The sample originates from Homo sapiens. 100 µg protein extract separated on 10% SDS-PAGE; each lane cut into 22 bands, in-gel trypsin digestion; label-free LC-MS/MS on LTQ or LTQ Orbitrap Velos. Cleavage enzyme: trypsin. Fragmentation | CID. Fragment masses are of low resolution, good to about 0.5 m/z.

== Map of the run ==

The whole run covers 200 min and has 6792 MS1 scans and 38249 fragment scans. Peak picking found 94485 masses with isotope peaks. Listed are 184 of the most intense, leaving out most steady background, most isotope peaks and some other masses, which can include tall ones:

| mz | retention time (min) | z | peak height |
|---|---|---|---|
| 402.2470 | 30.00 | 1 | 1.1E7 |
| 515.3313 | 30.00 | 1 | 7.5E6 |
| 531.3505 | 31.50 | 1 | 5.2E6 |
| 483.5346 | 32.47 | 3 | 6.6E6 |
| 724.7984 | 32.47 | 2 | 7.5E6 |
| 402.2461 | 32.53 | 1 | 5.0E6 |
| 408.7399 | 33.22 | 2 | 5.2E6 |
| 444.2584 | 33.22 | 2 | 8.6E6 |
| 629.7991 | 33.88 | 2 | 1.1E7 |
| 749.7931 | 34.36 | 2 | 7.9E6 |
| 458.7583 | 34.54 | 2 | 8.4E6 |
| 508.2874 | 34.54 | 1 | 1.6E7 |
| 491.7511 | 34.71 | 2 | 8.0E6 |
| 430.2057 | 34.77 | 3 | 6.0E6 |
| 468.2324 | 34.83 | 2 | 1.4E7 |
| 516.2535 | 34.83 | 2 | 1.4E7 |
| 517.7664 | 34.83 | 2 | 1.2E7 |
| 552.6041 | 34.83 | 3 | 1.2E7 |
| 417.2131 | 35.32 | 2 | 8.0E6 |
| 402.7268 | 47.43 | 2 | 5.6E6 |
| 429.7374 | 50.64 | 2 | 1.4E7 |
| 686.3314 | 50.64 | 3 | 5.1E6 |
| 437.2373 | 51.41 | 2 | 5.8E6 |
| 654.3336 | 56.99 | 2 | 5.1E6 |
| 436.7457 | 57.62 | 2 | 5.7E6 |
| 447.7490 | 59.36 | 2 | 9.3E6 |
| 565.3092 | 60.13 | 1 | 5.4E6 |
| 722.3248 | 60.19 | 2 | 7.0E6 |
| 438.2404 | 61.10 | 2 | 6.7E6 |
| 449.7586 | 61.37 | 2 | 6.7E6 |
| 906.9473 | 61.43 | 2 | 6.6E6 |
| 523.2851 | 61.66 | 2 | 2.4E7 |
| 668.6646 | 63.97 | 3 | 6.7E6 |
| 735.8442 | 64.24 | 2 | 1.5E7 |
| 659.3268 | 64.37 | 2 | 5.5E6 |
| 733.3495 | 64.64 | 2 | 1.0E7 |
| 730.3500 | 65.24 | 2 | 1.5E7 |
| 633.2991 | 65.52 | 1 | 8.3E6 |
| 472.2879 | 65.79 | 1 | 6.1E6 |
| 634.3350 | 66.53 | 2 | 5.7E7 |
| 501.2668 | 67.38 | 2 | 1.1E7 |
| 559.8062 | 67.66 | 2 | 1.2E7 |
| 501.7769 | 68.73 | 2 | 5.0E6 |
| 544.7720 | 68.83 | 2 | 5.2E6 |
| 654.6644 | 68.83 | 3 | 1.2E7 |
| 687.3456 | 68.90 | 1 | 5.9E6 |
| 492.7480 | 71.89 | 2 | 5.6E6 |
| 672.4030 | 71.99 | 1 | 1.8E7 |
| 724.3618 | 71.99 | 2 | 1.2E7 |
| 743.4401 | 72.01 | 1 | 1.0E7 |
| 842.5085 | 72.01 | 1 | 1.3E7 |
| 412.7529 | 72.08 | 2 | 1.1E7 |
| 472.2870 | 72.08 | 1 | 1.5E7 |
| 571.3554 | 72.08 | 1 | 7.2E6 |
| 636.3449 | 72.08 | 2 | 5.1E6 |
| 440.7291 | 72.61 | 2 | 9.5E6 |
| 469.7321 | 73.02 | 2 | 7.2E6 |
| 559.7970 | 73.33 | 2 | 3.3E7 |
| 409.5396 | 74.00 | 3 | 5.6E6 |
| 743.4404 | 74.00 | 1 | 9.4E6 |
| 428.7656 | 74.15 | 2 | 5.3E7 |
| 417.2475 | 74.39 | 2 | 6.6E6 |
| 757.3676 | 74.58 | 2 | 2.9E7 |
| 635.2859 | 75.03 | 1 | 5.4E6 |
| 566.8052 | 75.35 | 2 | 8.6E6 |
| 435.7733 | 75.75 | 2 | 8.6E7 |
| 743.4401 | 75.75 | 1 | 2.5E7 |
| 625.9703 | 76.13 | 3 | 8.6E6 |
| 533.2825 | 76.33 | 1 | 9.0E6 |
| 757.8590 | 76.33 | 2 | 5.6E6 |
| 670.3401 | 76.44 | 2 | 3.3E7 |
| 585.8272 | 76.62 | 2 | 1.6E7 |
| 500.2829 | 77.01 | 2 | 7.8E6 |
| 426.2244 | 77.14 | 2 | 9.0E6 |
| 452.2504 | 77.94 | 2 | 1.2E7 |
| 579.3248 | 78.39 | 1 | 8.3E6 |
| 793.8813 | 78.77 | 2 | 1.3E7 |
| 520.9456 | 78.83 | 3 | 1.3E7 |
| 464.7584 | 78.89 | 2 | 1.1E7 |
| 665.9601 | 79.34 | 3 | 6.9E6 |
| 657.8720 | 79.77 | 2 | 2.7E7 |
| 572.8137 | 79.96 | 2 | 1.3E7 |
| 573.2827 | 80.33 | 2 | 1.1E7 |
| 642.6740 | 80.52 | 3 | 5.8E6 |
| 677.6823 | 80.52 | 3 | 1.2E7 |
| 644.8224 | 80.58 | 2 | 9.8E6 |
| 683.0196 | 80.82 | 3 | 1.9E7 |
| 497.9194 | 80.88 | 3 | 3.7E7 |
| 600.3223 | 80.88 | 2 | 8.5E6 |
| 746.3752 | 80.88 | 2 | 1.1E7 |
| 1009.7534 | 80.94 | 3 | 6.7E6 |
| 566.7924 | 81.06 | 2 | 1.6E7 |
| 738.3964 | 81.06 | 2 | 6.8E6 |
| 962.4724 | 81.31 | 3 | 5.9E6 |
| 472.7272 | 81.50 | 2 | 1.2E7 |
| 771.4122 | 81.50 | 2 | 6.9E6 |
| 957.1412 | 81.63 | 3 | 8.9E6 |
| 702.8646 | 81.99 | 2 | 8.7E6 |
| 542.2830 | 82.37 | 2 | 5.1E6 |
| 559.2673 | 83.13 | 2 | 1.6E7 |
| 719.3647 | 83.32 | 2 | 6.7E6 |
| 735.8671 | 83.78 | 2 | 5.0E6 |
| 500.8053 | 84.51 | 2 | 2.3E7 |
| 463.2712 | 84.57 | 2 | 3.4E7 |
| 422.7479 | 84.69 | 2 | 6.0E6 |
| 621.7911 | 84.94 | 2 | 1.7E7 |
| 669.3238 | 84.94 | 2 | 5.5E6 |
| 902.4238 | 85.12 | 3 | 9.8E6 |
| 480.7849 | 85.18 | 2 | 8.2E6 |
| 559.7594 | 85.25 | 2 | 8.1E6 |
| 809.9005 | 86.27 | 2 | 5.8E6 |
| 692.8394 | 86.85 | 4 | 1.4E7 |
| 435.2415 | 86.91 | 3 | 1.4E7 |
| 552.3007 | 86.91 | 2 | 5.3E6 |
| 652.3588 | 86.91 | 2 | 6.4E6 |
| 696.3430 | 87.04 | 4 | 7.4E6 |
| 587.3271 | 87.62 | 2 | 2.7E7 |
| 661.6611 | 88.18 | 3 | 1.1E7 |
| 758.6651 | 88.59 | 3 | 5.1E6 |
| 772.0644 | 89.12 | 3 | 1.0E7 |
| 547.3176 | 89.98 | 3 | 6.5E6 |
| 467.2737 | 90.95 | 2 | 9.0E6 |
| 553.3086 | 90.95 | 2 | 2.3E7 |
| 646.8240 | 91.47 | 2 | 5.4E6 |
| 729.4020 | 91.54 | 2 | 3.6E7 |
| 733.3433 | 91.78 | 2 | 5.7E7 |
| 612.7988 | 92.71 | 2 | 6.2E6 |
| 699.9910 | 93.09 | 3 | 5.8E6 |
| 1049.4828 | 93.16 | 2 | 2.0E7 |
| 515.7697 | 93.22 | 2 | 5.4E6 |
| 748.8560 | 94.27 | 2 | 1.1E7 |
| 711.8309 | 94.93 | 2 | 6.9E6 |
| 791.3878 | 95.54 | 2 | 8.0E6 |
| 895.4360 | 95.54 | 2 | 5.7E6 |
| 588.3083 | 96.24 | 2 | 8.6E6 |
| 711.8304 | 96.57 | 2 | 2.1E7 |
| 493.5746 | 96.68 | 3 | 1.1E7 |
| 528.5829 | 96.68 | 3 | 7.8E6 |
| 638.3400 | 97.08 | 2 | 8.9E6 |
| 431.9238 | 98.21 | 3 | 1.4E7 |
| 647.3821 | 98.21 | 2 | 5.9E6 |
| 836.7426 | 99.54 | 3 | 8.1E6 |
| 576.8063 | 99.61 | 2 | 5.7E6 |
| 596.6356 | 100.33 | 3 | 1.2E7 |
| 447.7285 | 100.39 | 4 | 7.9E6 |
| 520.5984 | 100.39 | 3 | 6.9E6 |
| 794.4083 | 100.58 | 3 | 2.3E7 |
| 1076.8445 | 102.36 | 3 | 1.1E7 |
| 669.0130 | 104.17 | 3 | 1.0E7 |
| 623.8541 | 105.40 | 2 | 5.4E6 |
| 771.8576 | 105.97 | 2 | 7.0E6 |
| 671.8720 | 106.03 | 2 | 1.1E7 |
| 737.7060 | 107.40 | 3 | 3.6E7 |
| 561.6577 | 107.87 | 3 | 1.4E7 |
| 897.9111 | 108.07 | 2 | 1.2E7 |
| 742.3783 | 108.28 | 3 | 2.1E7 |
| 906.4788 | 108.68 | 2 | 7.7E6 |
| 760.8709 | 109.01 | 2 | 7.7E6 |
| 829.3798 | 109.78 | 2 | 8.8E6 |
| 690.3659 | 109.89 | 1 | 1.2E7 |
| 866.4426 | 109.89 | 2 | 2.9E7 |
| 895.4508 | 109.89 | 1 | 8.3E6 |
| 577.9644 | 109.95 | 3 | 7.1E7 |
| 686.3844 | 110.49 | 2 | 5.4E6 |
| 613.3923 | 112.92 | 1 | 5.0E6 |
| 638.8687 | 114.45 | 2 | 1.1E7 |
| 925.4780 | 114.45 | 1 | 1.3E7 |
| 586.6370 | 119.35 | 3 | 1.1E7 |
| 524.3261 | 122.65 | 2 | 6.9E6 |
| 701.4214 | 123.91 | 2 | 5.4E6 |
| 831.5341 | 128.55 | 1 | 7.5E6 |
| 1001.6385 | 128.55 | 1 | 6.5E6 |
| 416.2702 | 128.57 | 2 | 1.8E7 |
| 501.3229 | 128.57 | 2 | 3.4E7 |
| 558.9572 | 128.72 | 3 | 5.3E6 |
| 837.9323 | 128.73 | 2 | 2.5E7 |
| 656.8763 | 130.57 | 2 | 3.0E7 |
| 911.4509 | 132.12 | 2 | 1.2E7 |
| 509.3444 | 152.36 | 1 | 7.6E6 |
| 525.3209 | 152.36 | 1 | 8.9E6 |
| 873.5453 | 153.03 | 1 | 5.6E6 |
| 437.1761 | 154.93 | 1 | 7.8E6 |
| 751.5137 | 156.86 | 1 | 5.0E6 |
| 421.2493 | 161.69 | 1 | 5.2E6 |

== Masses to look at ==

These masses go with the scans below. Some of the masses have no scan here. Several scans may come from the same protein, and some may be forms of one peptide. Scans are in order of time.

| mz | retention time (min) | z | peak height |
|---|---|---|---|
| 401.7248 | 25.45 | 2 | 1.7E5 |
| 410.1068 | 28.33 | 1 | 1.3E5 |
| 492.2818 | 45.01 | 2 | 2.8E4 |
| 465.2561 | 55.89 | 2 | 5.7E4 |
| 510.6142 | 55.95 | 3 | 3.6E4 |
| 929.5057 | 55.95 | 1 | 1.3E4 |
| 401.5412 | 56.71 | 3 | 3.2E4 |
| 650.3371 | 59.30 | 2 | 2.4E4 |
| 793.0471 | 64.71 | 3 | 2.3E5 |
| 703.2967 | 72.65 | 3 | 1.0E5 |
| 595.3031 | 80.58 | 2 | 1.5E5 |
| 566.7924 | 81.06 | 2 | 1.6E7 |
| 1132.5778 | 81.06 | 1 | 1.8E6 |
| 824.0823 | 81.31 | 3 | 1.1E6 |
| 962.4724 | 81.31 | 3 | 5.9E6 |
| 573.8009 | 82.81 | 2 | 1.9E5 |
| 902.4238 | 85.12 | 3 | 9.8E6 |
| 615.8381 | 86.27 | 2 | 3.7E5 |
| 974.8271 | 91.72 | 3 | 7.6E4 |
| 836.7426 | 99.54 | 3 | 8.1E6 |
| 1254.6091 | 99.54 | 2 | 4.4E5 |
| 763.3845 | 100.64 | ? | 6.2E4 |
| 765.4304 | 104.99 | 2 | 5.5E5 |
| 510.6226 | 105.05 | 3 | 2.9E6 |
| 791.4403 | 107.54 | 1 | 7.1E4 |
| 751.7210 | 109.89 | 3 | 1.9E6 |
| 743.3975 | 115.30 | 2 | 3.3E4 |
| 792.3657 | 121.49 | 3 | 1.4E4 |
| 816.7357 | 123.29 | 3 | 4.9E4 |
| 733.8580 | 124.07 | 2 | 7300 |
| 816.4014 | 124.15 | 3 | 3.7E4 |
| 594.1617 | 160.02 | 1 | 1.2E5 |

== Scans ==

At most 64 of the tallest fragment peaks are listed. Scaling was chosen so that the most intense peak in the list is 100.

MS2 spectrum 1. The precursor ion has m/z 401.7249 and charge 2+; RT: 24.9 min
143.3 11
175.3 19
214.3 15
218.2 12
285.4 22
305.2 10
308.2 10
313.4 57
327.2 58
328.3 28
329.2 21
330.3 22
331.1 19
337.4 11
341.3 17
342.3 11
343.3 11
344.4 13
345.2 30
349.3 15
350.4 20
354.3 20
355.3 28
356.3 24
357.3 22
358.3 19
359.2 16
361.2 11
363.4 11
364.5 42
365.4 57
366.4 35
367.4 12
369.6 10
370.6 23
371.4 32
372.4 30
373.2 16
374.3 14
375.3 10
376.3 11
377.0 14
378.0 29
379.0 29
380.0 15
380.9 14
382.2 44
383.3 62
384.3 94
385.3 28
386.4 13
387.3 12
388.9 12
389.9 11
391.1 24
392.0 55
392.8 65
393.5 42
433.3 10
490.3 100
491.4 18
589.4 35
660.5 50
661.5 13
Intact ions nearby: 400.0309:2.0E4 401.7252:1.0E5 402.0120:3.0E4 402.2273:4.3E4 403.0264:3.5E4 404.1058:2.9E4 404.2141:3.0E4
Annotation:
y4 433.3
y5 490.3
y6 589.4
y7 660.5
b2 143.3
b3 214.3
b4 313.4
precursor-H2O++ 392.8
y5 isotope 491.4
y7 isotope 661.5
Peptide candidates:
#1 AAAVGTANK [very strong, 99%]

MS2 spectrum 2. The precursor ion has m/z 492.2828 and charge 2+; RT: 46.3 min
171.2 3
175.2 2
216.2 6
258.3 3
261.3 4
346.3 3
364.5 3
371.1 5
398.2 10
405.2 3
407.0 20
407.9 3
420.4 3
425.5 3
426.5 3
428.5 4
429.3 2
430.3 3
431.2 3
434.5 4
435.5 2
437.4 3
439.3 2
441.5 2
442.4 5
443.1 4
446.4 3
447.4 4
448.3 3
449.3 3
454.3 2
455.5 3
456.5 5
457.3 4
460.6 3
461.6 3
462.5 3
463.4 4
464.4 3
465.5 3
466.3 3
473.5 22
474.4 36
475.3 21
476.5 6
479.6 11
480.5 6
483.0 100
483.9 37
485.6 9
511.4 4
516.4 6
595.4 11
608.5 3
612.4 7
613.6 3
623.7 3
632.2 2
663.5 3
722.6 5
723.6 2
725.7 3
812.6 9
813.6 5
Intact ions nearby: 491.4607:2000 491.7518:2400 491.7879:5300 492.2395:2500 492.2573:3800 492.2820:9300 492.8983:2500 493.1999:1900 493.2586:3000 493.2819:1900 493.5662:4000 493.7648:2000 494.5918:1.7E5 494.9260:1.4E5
Annotation:
y2 261.3
y3 398.2
y4 511.4
y5 612.4
y6 725.7
y7 812.6
y7++ 407.0
b2 171.2
b3 258.3
b7 722.6
y5-NH3 595.4
b5-H2O 454.3
precursor-H2O++ 483.0
y5 isotope 613.6
b7 isotope 723.6
y7 isotope 813.6
Peptide candidates:
#1 VASLTLHNK picked at isotope +1 [moderate, 80%]

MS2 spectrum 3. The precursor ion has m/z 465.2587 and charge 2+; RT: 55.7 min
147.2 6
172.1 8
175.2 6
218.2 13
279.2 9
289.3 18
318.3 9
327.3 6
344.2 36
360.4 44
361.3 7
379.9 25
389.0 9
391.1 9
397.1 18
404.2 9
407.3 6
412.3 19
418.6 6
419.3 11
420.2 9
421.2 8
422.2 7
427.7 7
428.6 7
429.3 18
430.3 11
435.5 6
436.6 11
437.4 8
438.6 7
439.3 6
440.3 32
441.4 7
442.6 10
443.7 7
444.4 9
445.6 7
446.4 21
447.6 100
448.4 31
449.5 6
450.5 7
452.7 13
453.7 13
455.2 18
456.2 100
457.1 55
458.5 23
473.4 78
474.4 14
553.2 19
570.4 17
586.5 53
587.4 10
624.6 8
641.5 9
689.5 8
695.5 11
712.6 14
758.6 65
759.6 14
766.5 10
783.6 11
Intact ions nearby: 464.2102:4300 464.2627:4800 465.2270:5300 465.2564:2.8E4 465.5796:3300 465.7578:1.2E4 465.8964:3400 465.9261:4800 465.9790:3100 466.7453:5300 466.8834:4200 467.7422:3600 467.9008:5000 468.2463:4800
Annotation:
y1 147.2
y2 218.2
y3 289.3
y4 360.4
y5 473.4
y6 586.5
y7 758.6
y7++ 379.9
b2 172.1
b3 344.2
b5 570.4
b6 641.5
b7 712.6
b8 783.6
b3-NH3 327.3
b4-H2O 439.3
b4-NH3 440.3
b7-NH3 695.5
b8-NH3 766.5
a4 429.3
precursor-H2O++ 456.2
y4 isotope 361.3
b4-NH3 isotope 441.4
y5 isotope 474.4
y6 isotope 587.4
y7 isotope 759.6
Peptide candidates:
#1 GND[Carbamidomethyl]IIAAAK [strong, 90%]

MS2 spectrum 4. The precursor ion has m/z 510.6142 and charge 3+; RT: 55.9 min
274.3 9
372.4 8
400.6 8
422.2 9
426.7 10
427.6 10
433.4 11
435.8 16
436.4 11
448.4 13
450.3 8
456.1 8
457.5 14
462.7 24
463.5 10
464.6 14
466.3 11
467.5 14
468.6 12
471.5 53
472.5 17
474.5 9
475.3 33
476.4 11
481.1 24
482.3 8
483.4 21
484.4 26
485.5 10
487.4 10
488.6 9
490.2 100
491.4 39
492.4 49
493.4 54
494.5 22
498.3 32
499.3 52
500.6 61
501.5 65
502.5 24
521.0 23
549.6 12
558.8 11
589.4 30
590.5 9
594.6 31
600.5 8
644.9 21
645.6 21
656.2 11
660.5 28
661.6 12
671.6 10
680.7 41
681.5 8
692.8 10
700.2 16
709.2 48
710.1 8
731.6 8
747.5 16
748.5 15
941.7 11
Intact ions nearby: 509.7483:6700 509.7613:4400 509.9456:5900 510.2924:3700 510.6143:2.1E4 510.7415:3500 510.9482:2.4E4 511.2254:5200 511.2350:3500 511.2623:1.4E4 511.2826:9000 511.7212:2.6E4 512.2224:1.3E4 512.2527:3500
Compared with scan 1, the neutral mass is about 727.39 Da heavier. Shared peaks include that scan's y4, y5, y6 and y7. Moved by the same mass: that scan's b3 to 941.7 (b10 here).
Annotation:
y4 433.4
y5 490.2
y6 589.4
y7 660.5
y8 731.6
y12++ 594.6
y13++ 644.9
y14++ 680.7
y15++ 709.2
b6 600.5
b8++ 400.6
b9++ 435.8
b10 941.7
b10++ 471.5
b11++ 521.0
b12++ 549.6
b15++ 692.8
y5 isotope 491.4
y6 isotope 590.5
y7 isotope 661.6
Peptide candidates:
#1 LGATAE[Carbamidomethyl]KAAAVGTANK [weak, 60%]
#2 LGATAEK[Carbamidomethyl]AAAVGTANK [very weak, 10%]

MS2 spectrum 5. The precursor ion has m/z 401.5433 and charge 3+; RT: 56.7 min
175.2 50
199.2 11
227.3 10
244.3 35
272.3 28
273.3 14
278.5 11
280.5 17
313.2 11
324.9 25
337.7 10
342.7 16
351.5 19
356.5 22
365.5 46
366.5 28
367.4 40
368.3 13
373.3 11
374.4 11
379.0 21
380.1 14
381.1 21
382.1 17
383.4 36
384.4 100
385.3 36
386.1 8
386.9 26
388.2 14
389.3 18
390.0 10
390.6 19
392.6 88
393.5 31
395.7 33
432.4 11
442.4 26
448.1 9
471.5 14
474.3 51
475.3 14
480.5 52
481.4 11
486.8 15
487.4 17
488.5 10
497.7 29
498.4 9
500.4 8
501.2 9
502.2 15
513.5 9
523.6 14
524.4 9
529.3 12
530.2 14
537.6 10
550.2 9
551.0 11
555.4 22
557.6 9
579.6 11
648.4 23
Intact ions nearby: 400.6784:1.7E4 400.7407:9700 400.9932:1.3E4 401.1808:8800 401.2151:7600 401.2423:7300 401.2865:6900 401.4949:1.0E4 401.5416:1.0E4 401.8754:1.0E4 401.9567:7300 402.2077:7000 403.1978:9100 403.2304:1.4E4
Annotation:
y2 244.3
y4 474.3
y5 648.4
y5++ 324.9
b4 442.4
b5 555.4
b5++ 278.5
b6++ 365.5
b8++ 480.5
precursor-H2O+++ 395.7
y4 isotope 475.3
Peptide candidates:
#1 KIAELC[Propionamide]DDPK [very weak, 35%]

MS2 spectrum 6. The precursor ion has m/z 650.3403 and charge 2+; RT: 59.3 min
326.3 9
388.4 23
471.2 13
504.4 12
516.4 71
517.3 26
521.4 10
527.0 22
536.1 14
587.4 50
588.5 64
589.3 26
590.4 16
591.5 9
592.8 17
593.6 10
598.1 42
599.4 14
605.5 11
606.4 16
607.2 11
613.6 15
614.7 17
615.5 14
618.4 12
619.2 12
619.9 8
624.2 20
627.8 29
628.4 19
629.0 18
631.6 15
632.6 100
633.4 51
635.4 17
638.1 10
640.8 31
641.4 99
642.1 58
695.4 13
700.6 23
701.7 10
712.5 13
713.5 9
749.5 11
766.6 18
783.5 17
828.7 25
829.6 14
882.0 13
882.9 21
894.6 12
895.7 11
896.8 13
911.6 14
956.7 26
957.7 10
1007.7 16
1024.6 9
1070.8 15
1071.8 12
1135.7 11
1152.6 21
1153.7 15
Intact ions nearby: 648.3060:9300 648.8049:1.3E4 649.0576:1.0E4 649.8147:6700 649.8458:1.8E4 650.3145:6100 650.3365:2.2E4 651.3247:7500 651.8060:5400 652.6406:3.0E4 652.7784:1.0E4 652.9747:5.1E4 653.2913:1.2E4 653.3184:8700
Annotation:
y3 388.4
y4 516.4
y5 587.4
y6 700.6
y7 828.7
y8 956.7
y9 1070.8
y9++ 536.1
b4 471.2
b5 599.4
b6 712.5
b7 783.5
b8 911.6
b9 1024.6
b10 1152.6
b3-NH3 326.3
b6-NH3 695.4
b9-NH3 1007.7
b10-NH3 1135.7
precursor-H2O++ 640.8
y4 isotope 517.3
y6 isotope 701.7
y7 isotope 829.6
y8 isotope 957.7
y9 isotope 1071.8
b10 isotope 1153.7
Peptide candidates:
#1 NNNQQLAQLQK picked at isotope +1 [strong, 85%]

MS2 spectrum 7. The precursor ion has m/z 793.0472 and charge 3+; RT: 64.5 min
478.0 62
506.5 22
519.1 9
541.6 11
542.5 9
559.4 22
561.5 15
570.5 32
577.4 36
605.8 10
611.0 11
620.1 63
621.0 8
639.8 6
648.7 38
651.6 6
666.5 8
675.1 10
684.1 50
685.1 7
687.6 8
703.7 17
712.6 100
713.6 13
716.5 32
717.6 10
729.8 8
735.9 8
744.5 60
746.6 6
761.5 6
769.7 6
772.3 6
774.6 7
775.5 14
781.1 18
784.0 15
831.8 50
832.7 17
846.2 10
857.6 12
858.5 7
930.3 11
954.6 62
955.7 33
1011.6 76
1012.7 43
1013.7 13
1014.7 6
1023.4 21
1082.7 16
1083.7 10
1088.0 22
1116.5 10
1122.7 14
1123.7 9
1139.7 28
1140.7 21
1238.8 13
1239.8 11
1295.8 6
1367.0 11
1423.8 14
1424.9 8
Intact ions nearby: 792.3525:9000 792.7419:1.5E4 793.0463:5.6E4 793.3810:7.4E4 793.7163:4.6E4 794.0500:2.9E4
Annotation:
y7 687.6
y8 744.5
y9 857.6
y10 954.6
y10++ 478.0
y11 1011.6
y11++ 506.5
y14 1295.8
y14++ 648.7
y16++ 746.6
y18++ 831.8
y24+++ 735.9
b8 716.5
b12 1082.7
b13++ 570.5
b15++ 684.1
b16 1423.8
b16++ 712.6
b19++ 846.2
b21++ 930.3
b23++ 1023.4
b24++ 1088.0
b25++ 1116.5
b15-H2O++ 675.1
b16-H2O++ 703.7
a7 559.4
b14-H2O++ or y13-H2O++ 611.0
y13++ or b14++ 620.1
y12 or b13 1139.7
y13 or b14 1238.8
b8 isotope 717.6
y10 isotope 955.7
y11 isotope 1012.7
b12 isotope 1083.7
b16 isotope 1424.9
Peptide candidates:
#1 GDTGAKGEP[Oxidation]GPVGVQGPP[Oxidation]GPAGEEGK [moderate, 70%]

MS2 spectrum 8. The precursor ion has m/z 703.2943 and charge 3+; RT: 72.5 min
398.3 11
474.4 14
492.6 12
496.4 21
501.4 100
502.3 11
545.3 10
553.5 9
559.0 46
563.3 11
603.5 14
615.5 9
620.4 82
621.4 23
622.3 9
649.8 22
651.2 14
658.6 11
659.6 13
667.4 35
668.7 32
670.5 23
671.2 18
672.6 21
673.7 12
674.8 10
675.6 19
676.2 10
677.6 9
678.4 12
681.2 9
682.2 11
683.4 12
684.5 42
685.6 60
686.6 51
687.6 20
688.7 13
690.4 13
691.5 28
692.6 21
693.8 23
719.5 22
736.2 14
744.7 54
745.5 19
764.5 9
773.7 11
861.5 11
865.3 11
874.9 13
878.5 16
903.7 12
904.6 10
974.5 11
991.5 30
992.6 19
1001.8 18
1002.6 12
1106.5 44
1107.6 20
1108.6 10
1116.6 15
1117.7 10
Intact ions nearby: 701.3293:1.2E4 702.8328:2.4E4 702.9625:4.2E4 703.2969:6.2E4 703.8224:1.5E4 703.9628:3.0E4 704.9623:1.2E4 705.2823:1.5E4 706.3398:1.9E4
Annotation:
y4 563.3
y5 620.4
y6 719.5
b7 878.5
b8 991.5
b9 1106.5
b13++ 744.7
b6 or b14-H2O++ 764.5
y5 isotope 621.4
b8 isotope 992.6
b9 isotope 1107.6
Peptide candidates:
#1 LC[Carbamidomethyl]QC[Carbamidomethyl]SDNIDPN[Deamidated]AVGNC[Carbamidomethyl]NR [weak, 45%]
#2 LC[Carbamidomethyl]QC[Carbamidomethyl]SDNIDPNAVGNC[Carbamidomethyl]NR picked at isotope +1 [very weak, 20%]
#3 LC[Carbamidomethyl]QC[Carbamidomethyl]SDN[Deamidated]IDPNAVGNC[Carbamidomethyl]NR [very weak, 15%]

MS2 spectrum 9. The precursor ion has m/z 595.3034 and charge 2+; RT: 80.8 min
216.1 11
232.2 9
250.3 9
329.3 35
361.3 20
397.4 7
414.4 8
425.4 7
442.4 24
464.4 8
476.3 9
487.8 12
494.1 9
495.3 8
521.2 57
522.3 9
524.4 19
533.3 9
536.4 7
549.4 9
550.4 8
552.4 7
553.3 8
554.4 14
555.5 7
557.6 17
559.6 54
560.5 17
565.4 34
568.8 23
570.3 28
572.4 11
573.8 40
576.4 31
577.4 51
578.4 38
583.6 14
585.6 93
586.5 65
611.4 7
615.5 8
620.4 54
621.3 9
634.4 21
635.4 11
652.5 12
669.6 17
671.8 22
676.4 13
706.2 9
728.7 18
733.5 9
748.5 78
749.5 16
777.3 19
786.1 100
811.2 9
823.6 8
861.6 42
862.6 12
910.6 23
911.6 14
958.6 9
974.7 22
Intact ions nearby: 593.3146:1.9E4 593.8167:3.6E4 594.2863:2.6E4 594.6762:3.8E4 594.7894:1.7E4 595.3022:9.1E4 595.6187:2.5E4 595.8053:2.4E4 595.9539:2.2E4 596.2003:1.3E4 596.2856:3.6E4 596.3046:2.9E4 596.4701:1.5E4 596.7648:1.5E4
Annotation: no assignments
Peptide candidates: no confident match

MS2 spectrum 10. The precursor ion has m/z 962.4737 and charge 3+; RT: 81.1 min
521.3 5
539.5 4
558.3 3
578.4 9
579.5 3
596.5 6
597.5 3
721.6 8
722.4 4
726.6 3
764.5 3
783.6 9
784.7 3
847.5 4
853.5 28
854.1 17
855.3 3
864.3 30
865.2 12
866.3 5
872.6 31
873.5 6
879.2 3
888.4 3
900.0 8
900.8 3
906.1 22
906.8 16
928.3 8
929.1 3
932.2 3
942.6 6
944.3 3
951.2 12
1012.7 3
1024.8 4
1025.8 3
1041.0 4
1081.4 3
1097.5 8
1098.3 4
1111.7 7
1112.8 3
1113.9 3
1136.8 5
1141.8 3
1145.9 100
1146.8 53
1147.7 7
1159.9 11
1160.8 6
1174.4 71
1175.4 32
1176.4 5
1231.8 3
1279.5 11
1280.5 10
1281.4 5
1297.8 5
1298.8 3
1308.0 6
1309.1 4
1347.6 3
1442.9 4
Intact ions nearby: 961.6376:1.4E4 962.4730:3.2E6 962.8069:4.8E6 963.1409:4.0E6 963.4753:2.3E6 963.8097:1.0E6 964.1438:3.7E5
Annotation: no assignments
Peptide candidates: unassigned

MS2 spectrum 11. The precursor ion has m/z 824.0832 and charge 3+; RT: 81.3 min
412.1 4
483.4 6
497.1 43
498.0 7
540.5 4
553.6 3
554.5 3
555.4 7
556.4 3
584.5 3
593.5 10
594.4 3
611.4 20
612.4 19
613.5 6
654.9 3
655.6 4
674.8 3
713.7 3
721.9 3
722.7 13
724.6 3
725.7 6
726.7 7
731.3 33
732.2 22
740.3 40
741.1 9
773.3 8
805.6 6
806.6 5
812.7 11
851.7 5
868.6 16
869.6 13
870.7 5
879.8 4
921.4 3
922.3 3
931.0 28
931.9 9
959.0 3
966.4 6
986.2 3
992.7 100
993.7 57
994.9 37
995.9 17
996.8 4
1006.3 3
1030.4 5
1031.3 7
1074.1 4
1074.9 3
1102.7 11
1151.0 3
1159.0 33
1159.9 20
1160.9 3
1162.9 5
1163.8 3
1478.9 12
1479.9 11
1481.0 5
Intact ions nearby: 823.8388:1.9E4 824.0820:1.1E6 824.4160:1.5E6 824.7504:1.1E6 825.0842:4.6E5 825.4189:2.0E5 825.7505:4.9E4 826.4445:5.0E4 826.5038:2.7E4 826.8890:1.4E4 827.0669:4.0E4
Annotation:
y5 555.4
y6 612.4
y10 992.7
y10++ 497.1
y11++ 553.6
y12 1162.9
y19++ 931.0
y25++ 1159.0
b6 483.4
b7 540.5
b8 611.4
b15++ 654.9
b17 1478.9
b17++ 740.3
b8-H2O 593.5
y5 isotope 556.4
y6 isotope 613.5
y10 isotope 993.7
y12 isotope 1163.8
b17 isotope 1479.9
Peptide candidates:
#1 GPP[Oxidation]GSAGAP[Oxidation]GKDGLNGLP[Oxidation]GPIGP[Oxidation]P[Oxidation]GPR [very weak, 35%]
#2 GPP[Oxidation]GSAGAP[Oxidation]GKDGLNGLP[Oxidation]GPIGPP[Oxidation]GP[Oxidation]R [very weak, 35%]

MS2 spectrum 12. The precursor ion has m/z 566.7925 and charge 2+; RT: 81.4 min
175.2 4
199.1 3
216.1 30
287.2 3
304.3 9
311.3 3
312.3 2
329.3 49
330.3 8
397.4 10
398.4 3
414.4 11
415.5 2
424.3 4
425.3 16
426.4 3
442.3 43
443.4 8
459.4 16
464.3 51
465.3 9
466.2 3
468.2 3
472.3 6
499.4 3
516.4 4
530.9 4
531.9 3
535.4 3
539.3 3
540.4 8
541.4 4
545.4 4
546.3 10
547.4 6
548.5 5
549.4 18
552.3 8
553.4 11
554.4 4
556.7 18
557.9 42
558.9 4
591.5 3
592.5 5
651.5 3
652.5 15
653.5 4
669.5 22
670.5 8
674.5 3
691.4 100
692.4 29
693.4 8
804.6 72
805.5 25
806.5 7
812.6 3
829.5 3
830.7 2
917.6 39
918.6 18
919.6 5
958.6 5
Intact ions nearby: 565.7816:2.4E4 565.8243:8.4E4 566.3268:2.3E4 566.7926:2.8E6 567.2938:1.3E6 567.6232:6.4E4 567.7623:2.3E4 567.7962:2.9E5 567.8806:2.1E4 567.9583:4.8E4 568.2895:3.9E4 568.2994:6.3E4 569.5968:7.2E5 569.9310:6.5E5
Annotation:
y1 175.2
y2 304.3
y3 464.3
y5 691.4
y6 804.6
y7 917.6
y7++ 459.4
y8++ 516.4
b2 216.1
b3 329.3
b4 442.3
b6 669.5
b7 829.5
b8 958.6
y2-NH3 287.2
y4-H2O 545.4
y4-NH3 546.3
b2-NH3 199.1
b3-H2O 311.3
b4-H2O 424.3
b4-NH3 425.3
b5-NH3 553.4
b6-H2O 651.5
b6-NH3 652.5
b7-NH3 812.6
a4 414.4
precursor-H2O++ 557.9
b4-NH3 isotope 426.4
b4 isotope 443.4
y3 isotope 465.3
b5-NH3 isotope 554.4
b6-NH3 isotope 653.5
b6 isotope 670.5
y5 isotope 692.4
y6 isotope 805.5
y7 isotope 918.6
Peptide candidates:
#1 TNLLQVC[Carbamidomethyl]ER [very strong, 99%]

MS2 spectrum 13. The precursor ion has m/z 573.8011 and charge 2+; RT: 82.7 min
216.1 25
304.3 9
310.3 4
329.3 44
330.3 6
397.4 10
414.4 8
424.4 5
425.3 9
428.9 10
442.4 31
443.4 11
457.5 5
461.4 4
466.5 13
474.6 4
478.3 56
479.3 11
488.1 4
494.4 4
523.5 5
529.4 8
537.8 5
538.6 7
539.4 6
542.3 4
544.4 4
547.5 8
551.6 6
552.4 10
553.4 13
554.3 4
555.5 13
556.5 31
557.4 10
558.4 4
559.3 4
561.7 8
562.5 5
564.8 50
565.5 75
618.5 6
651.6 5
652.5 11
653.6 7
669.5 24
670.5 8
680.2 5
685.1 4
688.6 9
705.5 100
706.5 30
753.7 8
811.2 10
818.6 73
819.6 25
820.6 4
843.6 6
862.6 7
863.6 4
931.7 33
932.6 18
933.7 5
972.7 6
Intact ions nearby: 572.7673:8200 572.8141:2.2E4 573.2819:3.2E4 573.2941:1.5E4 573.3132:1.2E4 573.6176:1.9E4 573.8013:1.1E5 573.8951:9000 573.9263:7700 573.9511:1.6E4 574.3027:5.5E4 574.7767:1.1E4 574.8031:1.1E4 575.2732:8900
Relative to scan 12, the neutral mass is about 14.02 Da heavier. The peaks in common include scan 12's b2, b3, b4, b6 and y2. Moved by the same mass: scan 12's b7 to 843.6, b8 to 972.7, y3 to 478.3, y5 to 705.5, y6 to 818.6.
Annotation:
y2 304.3
y3 478.3
y5 705.5
y6 818.6
y7 931.7
y7++ 466.5
y8++ 523.5
b2 216.1
b3 329.3
b4 442.4
b6 669.5
b7 843.6
b8 972.7
y3-NH3 461.4
b4-H2O 424.4
b4-NH3 425.3
b5-H2O 552.4
b5-NH3 553.4
b6-H2O 651.6
b6-NH3 652.5
a4 414.4
precursor-H2O++ 564.8
b4 isotope 443.4
y3 isotope 479.3
b5-NH3 isotope 554.3
b6 isotope 670.5
y5 isotope 706.5
y6 isotope 819.6
y7 isotope 932.6
Peptide candidates:
#1 TNLLQVC[Propionamide]ER [strong, 90%]

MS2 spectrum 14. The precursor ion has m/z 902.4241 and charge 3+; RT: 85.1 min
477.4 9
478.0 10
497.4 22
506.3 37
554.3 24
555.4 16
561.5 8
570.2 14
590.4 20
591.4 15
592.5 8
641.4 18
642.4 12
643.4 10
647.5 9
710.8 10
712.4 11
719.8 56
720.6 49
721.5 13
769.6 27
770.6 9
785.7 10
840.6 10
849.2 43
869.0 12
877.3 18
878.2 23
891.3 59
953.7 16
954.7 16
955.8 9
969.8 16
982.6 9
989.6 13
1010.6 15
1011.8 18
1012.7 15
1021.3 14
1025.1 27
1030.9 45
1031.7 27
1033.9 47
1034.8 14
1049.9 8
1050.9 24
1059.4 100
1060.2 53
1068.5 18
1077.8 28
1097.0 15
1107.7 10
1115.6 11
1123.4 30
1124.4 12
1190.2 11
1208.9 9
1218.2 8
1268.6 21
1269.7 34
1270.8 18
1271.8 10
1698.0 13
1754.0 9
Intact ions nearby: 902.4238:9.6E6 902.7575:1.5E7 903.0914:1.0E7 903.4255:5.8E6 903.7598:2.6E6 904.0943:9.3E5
Annotation: no assignments
Peptide candidates: not identified

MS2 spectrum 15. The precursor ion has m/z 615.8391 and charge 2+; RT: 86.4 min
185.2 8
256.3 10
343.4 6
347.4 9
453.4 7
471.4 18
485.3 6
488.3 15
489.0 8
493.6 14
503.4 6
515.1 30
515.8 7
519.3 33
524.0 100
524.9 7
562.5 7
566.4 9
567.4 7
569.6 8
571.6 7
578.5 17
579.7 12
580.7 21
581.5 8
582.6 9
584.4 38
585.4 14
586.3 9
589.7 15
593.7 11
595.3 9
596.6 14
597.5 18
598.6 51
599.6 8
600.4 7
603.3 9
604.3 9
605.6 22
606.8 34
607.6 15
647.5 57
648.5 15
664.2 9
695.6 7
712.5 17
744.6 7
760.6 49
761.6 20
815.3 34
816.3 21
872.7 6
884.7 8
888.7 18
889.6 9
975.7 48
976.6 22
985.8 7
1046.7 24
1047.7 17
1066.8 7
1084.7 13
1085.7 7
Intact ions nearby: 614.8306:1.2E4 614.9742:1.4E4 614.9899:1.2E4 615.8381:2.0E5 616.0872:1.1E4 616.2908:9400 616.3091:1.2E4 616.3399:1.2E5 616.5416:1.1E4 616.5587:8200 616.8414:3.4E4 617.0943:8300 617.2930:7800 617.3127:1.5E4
Annotation:
y3 347.4
y4 519.3
y5 647.5
y6 760.6
y7 888.7
y8 975.7
y8++ 488.3
y9 1046.7
y9++ 524.0
y10++ 580.7
b2 185.2
b3 256.3
b4 343.4
b5 471.4
b6 584.4
b7 712.5
b8 884.7
b10 1084.7
y9-H2O++ 515.1
y10-H2O++ 571.6
b5-H2O 453.4
b6-H2O 566.4
b7-NH3 695.6
b10-H2O 1066.8
precursor-H2O++ 606.8
b6 isotope 585.4
y5 isotope 648.5
y6 isotope 761.6
y7 isotope 889.6
y8 isotope 976.6
y9 isotope 1047.7
b10 isotope 1085.7
Peptide candidates:
#1 ALASQLQD[Carbamidomethyl]SLK [strong, 90%]

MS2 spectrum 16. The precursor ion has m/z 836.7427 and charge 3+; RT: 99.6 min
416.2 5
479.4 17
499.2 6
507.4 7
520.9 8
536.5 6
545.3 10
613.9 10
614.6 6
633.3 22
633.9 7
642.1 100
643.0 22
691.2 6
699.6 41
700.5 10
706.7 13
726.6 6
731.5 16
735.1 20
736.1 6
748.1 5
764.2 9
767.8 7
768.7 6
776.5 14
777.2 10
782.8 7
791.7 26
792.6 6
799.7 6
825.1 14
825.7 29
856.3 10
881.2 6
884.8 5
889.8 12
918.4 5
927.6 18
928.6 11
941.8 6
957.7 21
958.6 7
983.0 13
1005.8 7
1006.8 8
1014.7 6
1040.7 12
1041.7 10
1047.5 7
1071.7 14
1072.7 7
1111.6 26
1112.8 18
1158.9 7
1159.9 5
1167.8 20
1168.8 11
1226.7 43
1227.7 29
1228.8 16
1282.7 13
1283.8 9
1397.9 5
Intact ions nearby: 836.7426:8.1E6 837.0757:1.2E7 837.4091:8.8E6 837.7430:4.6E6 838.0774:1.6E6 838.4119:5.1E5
Annotation:
y3 416.2
y4 545.3
y6 731.5
y8 957.7
y8++ 479.4
y10 1071.7
y10++ 536.5
y12 1282.7
y12++ 642.1
y13 1397.9
y13++ 699.6
y14++ 735.1
y15++ 791.7
y18++ 1005.8
b5 499.2
b8 927.6
b9 1040.7
b9++ 520.9
b11 1226.7
b11++ 613.9
b14++ 748.1
b15++ 776.5
b16++ 825.1
b17++ 889.8
b22++ 1167.8
b8 isotope 928.6
y8 isotope 958.6
y10 isotope 1072.7
b11 isotope 1227.7
y12 isotope 1283.8
Peptide candidates:
#1 KIDAAQNWLADPNGGPEGEEQIR [very strong, 99%]

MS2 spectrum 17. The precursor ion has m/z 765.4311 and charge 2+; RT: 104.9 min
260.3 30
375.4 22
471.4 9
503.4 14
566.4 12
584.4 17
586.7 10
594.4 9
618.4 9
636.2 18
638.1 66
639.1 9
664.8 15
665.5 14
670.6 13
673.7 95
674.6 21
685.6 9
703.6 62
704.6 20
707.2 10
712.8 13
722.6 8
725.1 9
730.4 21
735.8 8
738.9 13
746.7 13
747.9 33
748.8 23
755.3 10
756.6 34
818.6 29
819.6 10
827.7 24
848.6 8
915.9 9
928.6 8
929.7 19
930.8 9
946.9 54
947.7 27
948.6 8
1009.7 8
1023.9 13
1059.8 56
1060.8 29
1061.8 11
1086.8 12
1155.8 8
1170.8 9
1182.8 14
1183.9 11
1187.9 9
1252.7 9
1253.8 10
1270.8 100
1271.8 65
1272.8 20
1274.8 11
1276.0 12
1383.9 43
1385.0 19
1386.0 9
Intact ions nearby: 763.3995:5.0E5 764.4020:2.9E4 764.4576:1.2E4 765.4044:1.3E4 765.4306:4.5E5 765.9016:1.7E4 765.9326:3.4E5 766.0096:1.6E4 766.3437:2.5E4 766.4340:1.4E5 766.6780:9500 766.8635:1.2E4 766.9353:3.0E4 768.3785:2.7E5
Compared with scan 15, the neutral mass is about 299.18 Da heavier. Shared peaks include that scan's b5 and b6. Shifted by that mass: that scan's b10 to 1383.9 (b13 here), y4 to 818.6 (y7 here), y5 to 946.9 (y8 here), y6 to 1059.8 (y9 here), y7 to 1187.9 (y10 here).
Annotation:
y2 260.3
y3 375.4
y4 503.4
y6 703.6
y7 818.6
y8 946.9
y9 1059.8
y10 1187.9
y11 1274.8
y11++ 638.1
y12++ 673.7
y13++ 730.4
b5 471.4
b6 584.4
b8 827.7
b11 1155.8
b12 1270.8
b12++ 636.2
b13 1383.9
y6-H2O 685.6
y8-H2O 928.6
y8-NH3 929.7
y10-NH3 1170.8
b6-H2O 566.4
b10-H2O 1009.7
b12-H2O 1252.7
b12-NH3 1253.8
precursor-H2O++ 756.6
y6 isotope 704.6
y7 isotope 819.6
y8-NH3 isotope 930.8
y8 isotope 947.7
y9 isotope 1060.8
b12 isotope 1271.8
b13 isotope 1385.0
Peptide candidates:
#1 ALASQLQDSLKDLK [very strong, 99%]

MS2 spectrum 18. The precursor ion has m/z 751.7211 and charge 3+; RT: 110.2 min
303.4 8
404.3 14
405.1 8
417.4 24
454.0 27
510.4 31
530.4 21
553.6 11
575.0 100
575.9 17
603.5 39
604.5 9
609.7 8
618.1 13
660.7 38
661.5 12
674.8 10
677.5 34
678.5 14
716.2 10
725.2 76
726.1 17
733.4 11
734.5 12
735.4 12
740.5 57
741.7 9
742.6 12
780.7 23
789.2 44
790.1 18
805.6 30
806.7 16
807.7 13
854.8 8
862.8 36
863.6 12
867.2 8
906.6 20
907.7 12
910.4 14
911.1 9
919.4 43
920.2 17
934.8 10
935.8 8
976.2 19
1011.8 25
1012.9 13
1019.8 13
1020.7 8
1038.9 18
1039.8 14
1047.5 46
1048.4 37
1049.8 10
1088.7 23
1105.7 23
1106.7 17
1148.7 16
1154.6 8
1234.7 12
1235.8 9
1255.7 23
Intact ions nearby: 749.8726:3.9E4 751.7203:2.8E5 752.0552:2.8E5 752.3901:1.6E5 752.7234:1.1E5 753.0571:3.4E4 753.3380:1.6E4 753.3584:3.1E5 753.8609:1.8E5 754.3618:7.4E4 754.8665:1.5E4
Annotation: no assignments
Peptide candidates: no confident match

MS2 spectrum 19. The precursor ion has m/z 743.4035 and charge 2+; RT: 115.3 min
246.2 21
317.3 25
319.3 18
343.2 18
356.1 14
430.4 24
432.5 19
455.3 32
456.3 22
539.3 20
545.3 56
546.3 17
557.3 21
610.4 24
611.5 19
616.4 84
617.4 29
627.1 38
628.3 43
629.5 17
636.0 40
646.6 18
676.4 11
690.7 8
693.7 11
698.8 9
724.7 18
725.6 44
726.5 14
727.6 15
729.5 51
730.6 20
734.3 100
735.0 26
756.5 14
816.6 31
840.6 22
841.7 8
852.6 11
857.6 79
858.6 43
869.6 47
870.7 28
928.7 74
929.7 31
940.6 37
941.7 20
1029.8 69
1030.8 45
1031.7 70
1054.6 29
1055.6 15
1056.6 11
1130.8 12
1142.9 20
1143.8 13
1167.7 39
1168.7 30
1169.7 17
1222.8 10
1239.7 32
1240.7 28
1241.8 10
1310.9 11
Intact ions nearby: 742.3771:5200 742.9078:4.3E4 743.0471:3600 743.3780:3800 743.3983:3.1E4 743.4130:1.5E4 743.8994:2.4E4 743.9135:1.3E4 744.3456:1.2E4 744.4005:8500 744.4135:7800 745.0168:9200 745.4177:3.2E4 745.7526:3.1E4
Annotation:
y2 246.2
y3 317.3
y4 430.4
y5 545.3
y6 616.4
y7 729.5
y8 857.6
y9 928.7
y10 1029.8
y11 1142.9
y12++ 636.0
y13++ 693.7
b3 343.2
b5 557.3
b6 628.3
b7 756.5
b8 869.6
b9 940.6
b12 1239.7
b13 1310.9
y8-NH3 840.6
b5-H2O 539.3
b6-H2O 610.4
b8-NH3 852.6
b12-NH3 1222.8
precursor-H2O++ 734.3
y5 isotope 546.3
y6 isotope 617.4
b6 isotope 629.5
y7 isotope 730.6
y8-NH3 isotope 841.7
y8 isotope 858.6
b8 isotope 870.7
y9 isotope 929.7
b9 isotope 941.7
y10 isotope 1030.8
y11 isotope 1143.8
b12 isotope 1240.7
Peptide candidates:
#1 VDQLTAQLADLAAR picked at isotope +1 [moderate, 80%]
#2 VDQLTAQ[Deamidated]LADLAAR [very weak, 10%]

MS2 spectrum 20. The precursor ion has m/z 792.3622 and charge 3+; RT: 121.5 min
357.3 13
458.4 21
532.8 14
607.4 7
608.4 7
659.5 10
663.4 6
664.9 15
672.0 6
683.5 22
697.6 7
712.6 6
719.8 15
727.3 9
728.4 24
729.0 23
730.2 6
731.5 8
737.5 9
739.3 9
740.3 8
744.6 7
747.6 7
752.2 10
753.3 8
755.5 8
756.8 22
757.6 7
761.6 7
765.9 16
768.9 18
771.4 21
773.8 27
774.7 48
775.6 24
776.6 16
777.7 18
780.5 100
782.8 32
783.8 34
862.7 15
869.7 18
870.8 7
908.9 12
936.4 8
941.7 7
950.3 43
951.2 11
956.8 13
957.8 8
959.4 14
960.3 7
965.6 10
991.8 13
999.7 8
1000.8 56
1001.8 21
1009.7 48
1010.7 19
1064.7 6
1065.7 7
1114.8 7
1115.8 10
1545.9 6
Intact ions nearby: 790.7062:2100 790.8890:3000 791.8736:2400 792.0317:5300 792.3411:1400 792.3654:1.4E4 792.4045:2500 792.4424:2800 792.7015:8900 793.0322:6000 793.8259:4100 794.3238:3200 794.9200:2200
Annotation:
y3 357.3
y4 458.4
y8 862.7
y9 1009.7
y17++ 950.3
b5 607.4
b8 965.6
b9 1064.7
b12++ 683.5
b13++ 756.8
y9-H2O 991.8
b18-H2O++ 1000.8
y9 isotope 1010.7
Peptide candidates:
#1 M[Oxidation]QEAMTQEVSDVFSDTTTPIK picked at isotope +1 [weak, 40%]
#2 M[Oxidation]QEAMTQ[Deamidated]EVSDVFSDTTTPIK [very weak, 15%]
#3 M[Oxidation]Q[Deamidated]EAMTQEVSDVFSDTTTPIK [very weak, 10%]
#4 MQEAM[Oxidation]TQ[Deamidated]EVSDVFSDTTTPIK [very weak, 5%]

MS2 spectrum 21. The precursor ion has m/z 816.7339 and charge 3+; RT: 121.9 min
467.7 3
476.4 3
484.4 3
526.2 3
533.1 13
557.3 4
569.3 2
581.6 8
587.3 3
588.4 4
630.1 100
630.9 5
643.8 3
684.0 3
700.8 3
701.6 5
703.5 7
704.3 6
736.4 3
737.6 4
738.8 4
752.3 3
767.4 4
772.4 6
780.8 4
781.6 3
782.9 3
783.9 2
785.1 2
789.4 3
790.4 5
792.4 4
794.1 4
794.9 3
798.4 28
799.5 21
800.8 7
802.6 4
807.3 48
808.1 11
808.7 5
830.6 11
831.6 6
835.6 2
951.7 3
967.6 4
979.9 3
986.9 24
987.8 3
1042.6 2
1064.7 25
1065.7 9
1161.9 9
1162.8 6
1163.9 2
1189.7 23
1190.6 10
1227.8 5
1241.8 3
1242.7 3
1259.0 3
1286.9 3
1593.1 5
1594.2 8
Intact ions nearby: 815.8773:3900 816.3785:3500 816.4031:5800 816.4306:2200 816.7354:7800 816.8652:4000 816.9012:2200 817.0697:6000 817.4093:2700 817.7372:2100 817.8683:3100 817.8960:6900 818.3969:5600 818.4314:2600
Annotation:
y8 967.6
y9 1064.7
y9++ 533.1
y10 1161.9
y10++ 581.6
y11++ 630.1
y12++ 703.5
y17++ 986.9
b4 476.4
b6 701.6
b7 830.6
b9 1042.6
b10 1189.7
b7 isotope 831.6
y9 isotope 1065.7
y10 isotope 1162.8
b10 isotope 1190.6
Peptide candidates:
#1 EAFQPQEPDFPPPPPDLEQLR picked at isotope +1 [very weak, 35%]

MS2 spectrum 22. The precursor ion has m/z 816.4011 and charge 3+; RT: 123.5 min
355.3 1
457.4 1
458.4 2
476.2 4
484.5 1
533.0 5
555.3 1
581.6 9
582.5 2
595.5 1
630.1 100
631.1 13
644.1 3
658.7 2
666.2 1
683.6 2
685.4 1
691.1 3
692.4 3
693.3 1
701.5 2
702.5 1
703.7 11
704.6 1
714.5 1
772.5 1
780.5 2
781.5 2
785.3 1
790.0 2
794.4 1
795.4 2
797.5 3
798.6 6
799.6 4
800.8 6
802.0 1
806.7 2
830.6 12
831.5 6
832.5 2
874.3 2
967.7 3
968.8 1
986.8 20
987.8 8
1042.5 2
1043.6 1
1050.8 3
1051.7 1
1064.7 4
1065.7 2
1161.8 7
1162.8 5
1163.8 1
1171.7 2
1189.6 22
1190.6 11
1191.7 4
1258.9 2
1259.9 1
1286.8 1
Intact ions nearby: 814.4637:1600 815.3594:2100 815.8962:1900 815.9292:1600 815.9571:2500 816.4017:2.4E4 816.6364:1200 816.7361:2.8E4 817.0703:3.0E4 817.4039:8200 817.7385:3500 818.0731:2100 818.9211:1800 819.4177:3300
Annotation:
y8 967.7
y9 1064.7
y9++ 533.0
y10 1161.8
y10++ 581.6
y11++ 630.1
y12++ 703.7
y15++ 874.3
y17++ 986.8
y18++ 1050.8
b4 476.2
b7 830.6
b10 1189.6
b11++ 644.1
b12++ 692.4
b7 isotope 831.5
y8 isotope 968.8
y9 isotope 1065.7
y10 isotope 1162.8
b10 isotope 1190.6
Peptide candidates:
#1 EAFQPQEPDFPPPPPDLEQLR [very strong, 99%]

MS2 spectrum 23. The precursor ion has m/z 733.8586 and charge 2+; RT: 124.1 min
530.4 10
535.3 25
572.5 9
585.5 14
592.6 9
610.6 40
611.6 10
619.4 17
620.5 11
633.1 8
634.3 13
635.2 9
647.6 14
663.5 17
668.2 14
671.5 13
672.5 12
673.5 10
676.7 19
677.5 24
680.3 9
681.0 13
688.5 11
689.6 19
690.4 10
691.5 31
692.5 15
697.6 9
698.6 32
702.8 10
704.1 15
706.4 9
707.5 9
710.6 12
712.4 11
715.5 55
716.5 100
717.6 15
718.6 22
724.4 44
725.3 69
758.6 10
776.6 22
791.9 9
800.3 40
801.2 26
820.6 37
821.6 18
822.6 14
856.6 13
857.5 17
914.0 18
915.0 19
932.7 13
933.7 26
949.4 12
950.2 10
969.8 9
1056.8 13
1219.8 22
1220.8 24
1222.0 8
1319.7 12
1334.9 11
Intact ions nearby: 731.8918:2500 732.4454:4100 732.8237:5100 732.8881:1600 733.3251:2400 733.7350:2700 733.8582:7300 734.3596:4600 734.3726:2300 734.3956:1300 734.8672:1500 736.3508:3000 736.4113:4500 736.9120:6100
Annotation:
y4 535.3
y6 691.5
y7 820.6
y8 933.7
y10 1220.8
y11 1319.7
b5 647.6
b6 776.6
b8 932.7
b10 1219.8
b10++ 610.6
b11 1334.9
b6-H2O 758.6
precursor-H2O++ 725.3
y6 isotope 692.5
y7 isotope 821.6
Peptide candidates:
#1 FVTWIEGVMRN[Deamidated]N [moderate, 75%]
#2 FVTWIEGVMRNN[Deamidated] [very weak, 10%]

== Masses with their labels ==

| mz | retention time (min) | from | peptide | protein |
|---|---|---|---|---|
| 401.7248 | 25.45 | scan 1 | AAAVGTANK | VCL |
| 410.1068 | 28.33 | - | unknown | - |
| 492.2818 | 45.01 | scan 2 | VASLTLHNK picked at isotope +1 (uncertain) | RAI14, if the peptide is right |
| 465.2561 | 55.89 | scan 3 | GND[Carbamidomethyl]IIAAAK | VCL |
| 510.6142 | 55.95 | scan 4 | LGATAE[Carbamidomethyl]KAAAVGTANK (uncertain) | VCL, if the peptide is right |
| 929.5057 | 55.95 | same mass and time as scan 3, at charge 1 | GND[Carbamidomethyl]IIAAAK | VCL |
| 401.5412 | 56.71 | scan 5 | KIAELC[Propionamide]DDPK (only a guess) | VCL, if the peptide is right |
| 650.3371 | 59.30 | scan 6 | NNNQQLAQLQK picked at isotope +1 | NCKAP1 |
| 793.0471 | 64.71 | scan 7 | GDTGAKGEP[Oxidation]GPVGVQGPP[Oxidation]GPAGEEGK (uncertain) | COL1A1, if the peptide is right |
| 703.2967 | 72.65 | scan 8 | LC[Carbamidomethyl]QC[Carbamidomethyl]SDNIDPN[Deamidated]AVGNC[Carbamidomethyl]NR (only a guess) | LAMC1, if the peptide is right |
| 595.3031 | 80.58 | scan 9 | unknown | - |
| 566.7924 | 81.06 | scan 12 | TNLLQVC[Carbamidomethyl]ER | VCL |
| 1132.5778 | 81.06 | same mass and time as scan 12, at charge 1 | TNLLQVC[Carbamidomethyl]ER | VCL |
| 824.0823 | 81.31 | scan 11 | GPP[Oxidation]GSAGAP[Oxidation]GKDGLNGLP[Oxidation]GPIGP[Oxidation]P[Oxidation]GPR (only a guess) | COL1A1, if the peptide is right |
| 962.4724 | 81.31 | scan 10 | unknown | - |
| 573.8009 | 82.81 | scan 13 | TNLLQVC[Propionamide]ER | VCL |
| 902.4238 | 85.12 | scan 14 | unknown | - |
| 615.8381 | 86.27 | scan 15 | ALASQLQD[Carbamidomethyl]SLK | VCL |
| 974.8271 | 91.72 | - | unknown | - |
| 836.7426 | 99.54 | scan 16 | KIDAAQNWLADPNGGPEGEEQIR | VCL |
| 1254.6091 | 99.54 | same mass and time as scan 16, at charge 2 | KIDAAQNWLADPNGGPEGEEQIR | VCL |
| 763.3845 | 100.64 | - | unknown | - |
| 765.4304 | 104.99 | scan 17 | ALASQLQDSLKDLK | VCL |
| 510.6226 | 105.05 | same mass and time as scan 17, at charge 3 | ALASQLQDSLKDLK | VCL |
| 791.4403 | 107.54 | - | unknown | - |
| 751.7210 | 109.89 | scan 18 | unknown | - |
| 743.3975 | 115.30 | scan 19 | VDQLTAQLADLAAR picked at isotope +1 (modification uncertain) | VCL |
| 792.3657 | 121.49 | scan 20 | M[Oxidation]QEAMTQEVSDVFSDTTTPIK picked at isotope +1 (only a guess) | VCL, if the peptide is right |
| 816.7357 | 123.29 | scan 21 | EAFQPQEPDFPPPPPDLEQLR picked at isotope +1 (only a guess) | VCL, if the peptide is right |
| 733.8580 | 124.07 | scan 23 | FVTWIEGVMRN[Deamidated]N (site uncertain) | PLG |
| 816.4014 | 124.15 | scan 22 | EAFQPQEPDFPPPPPDLEQLR | VCL |
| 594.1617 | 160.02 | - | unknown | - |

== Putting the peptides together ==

- Scans 1, 3, 12, 13, 15, 16, 17, 19 and 22: 8 peptides of Vinculin (VCL, P18206). These scans cover residues 387-409, 548-561, 571-584, 647-655, 833-853, 984-992 and 1047-1055 of its 1134 residues. Scans 4, 5, 20 and 21 may belong here too.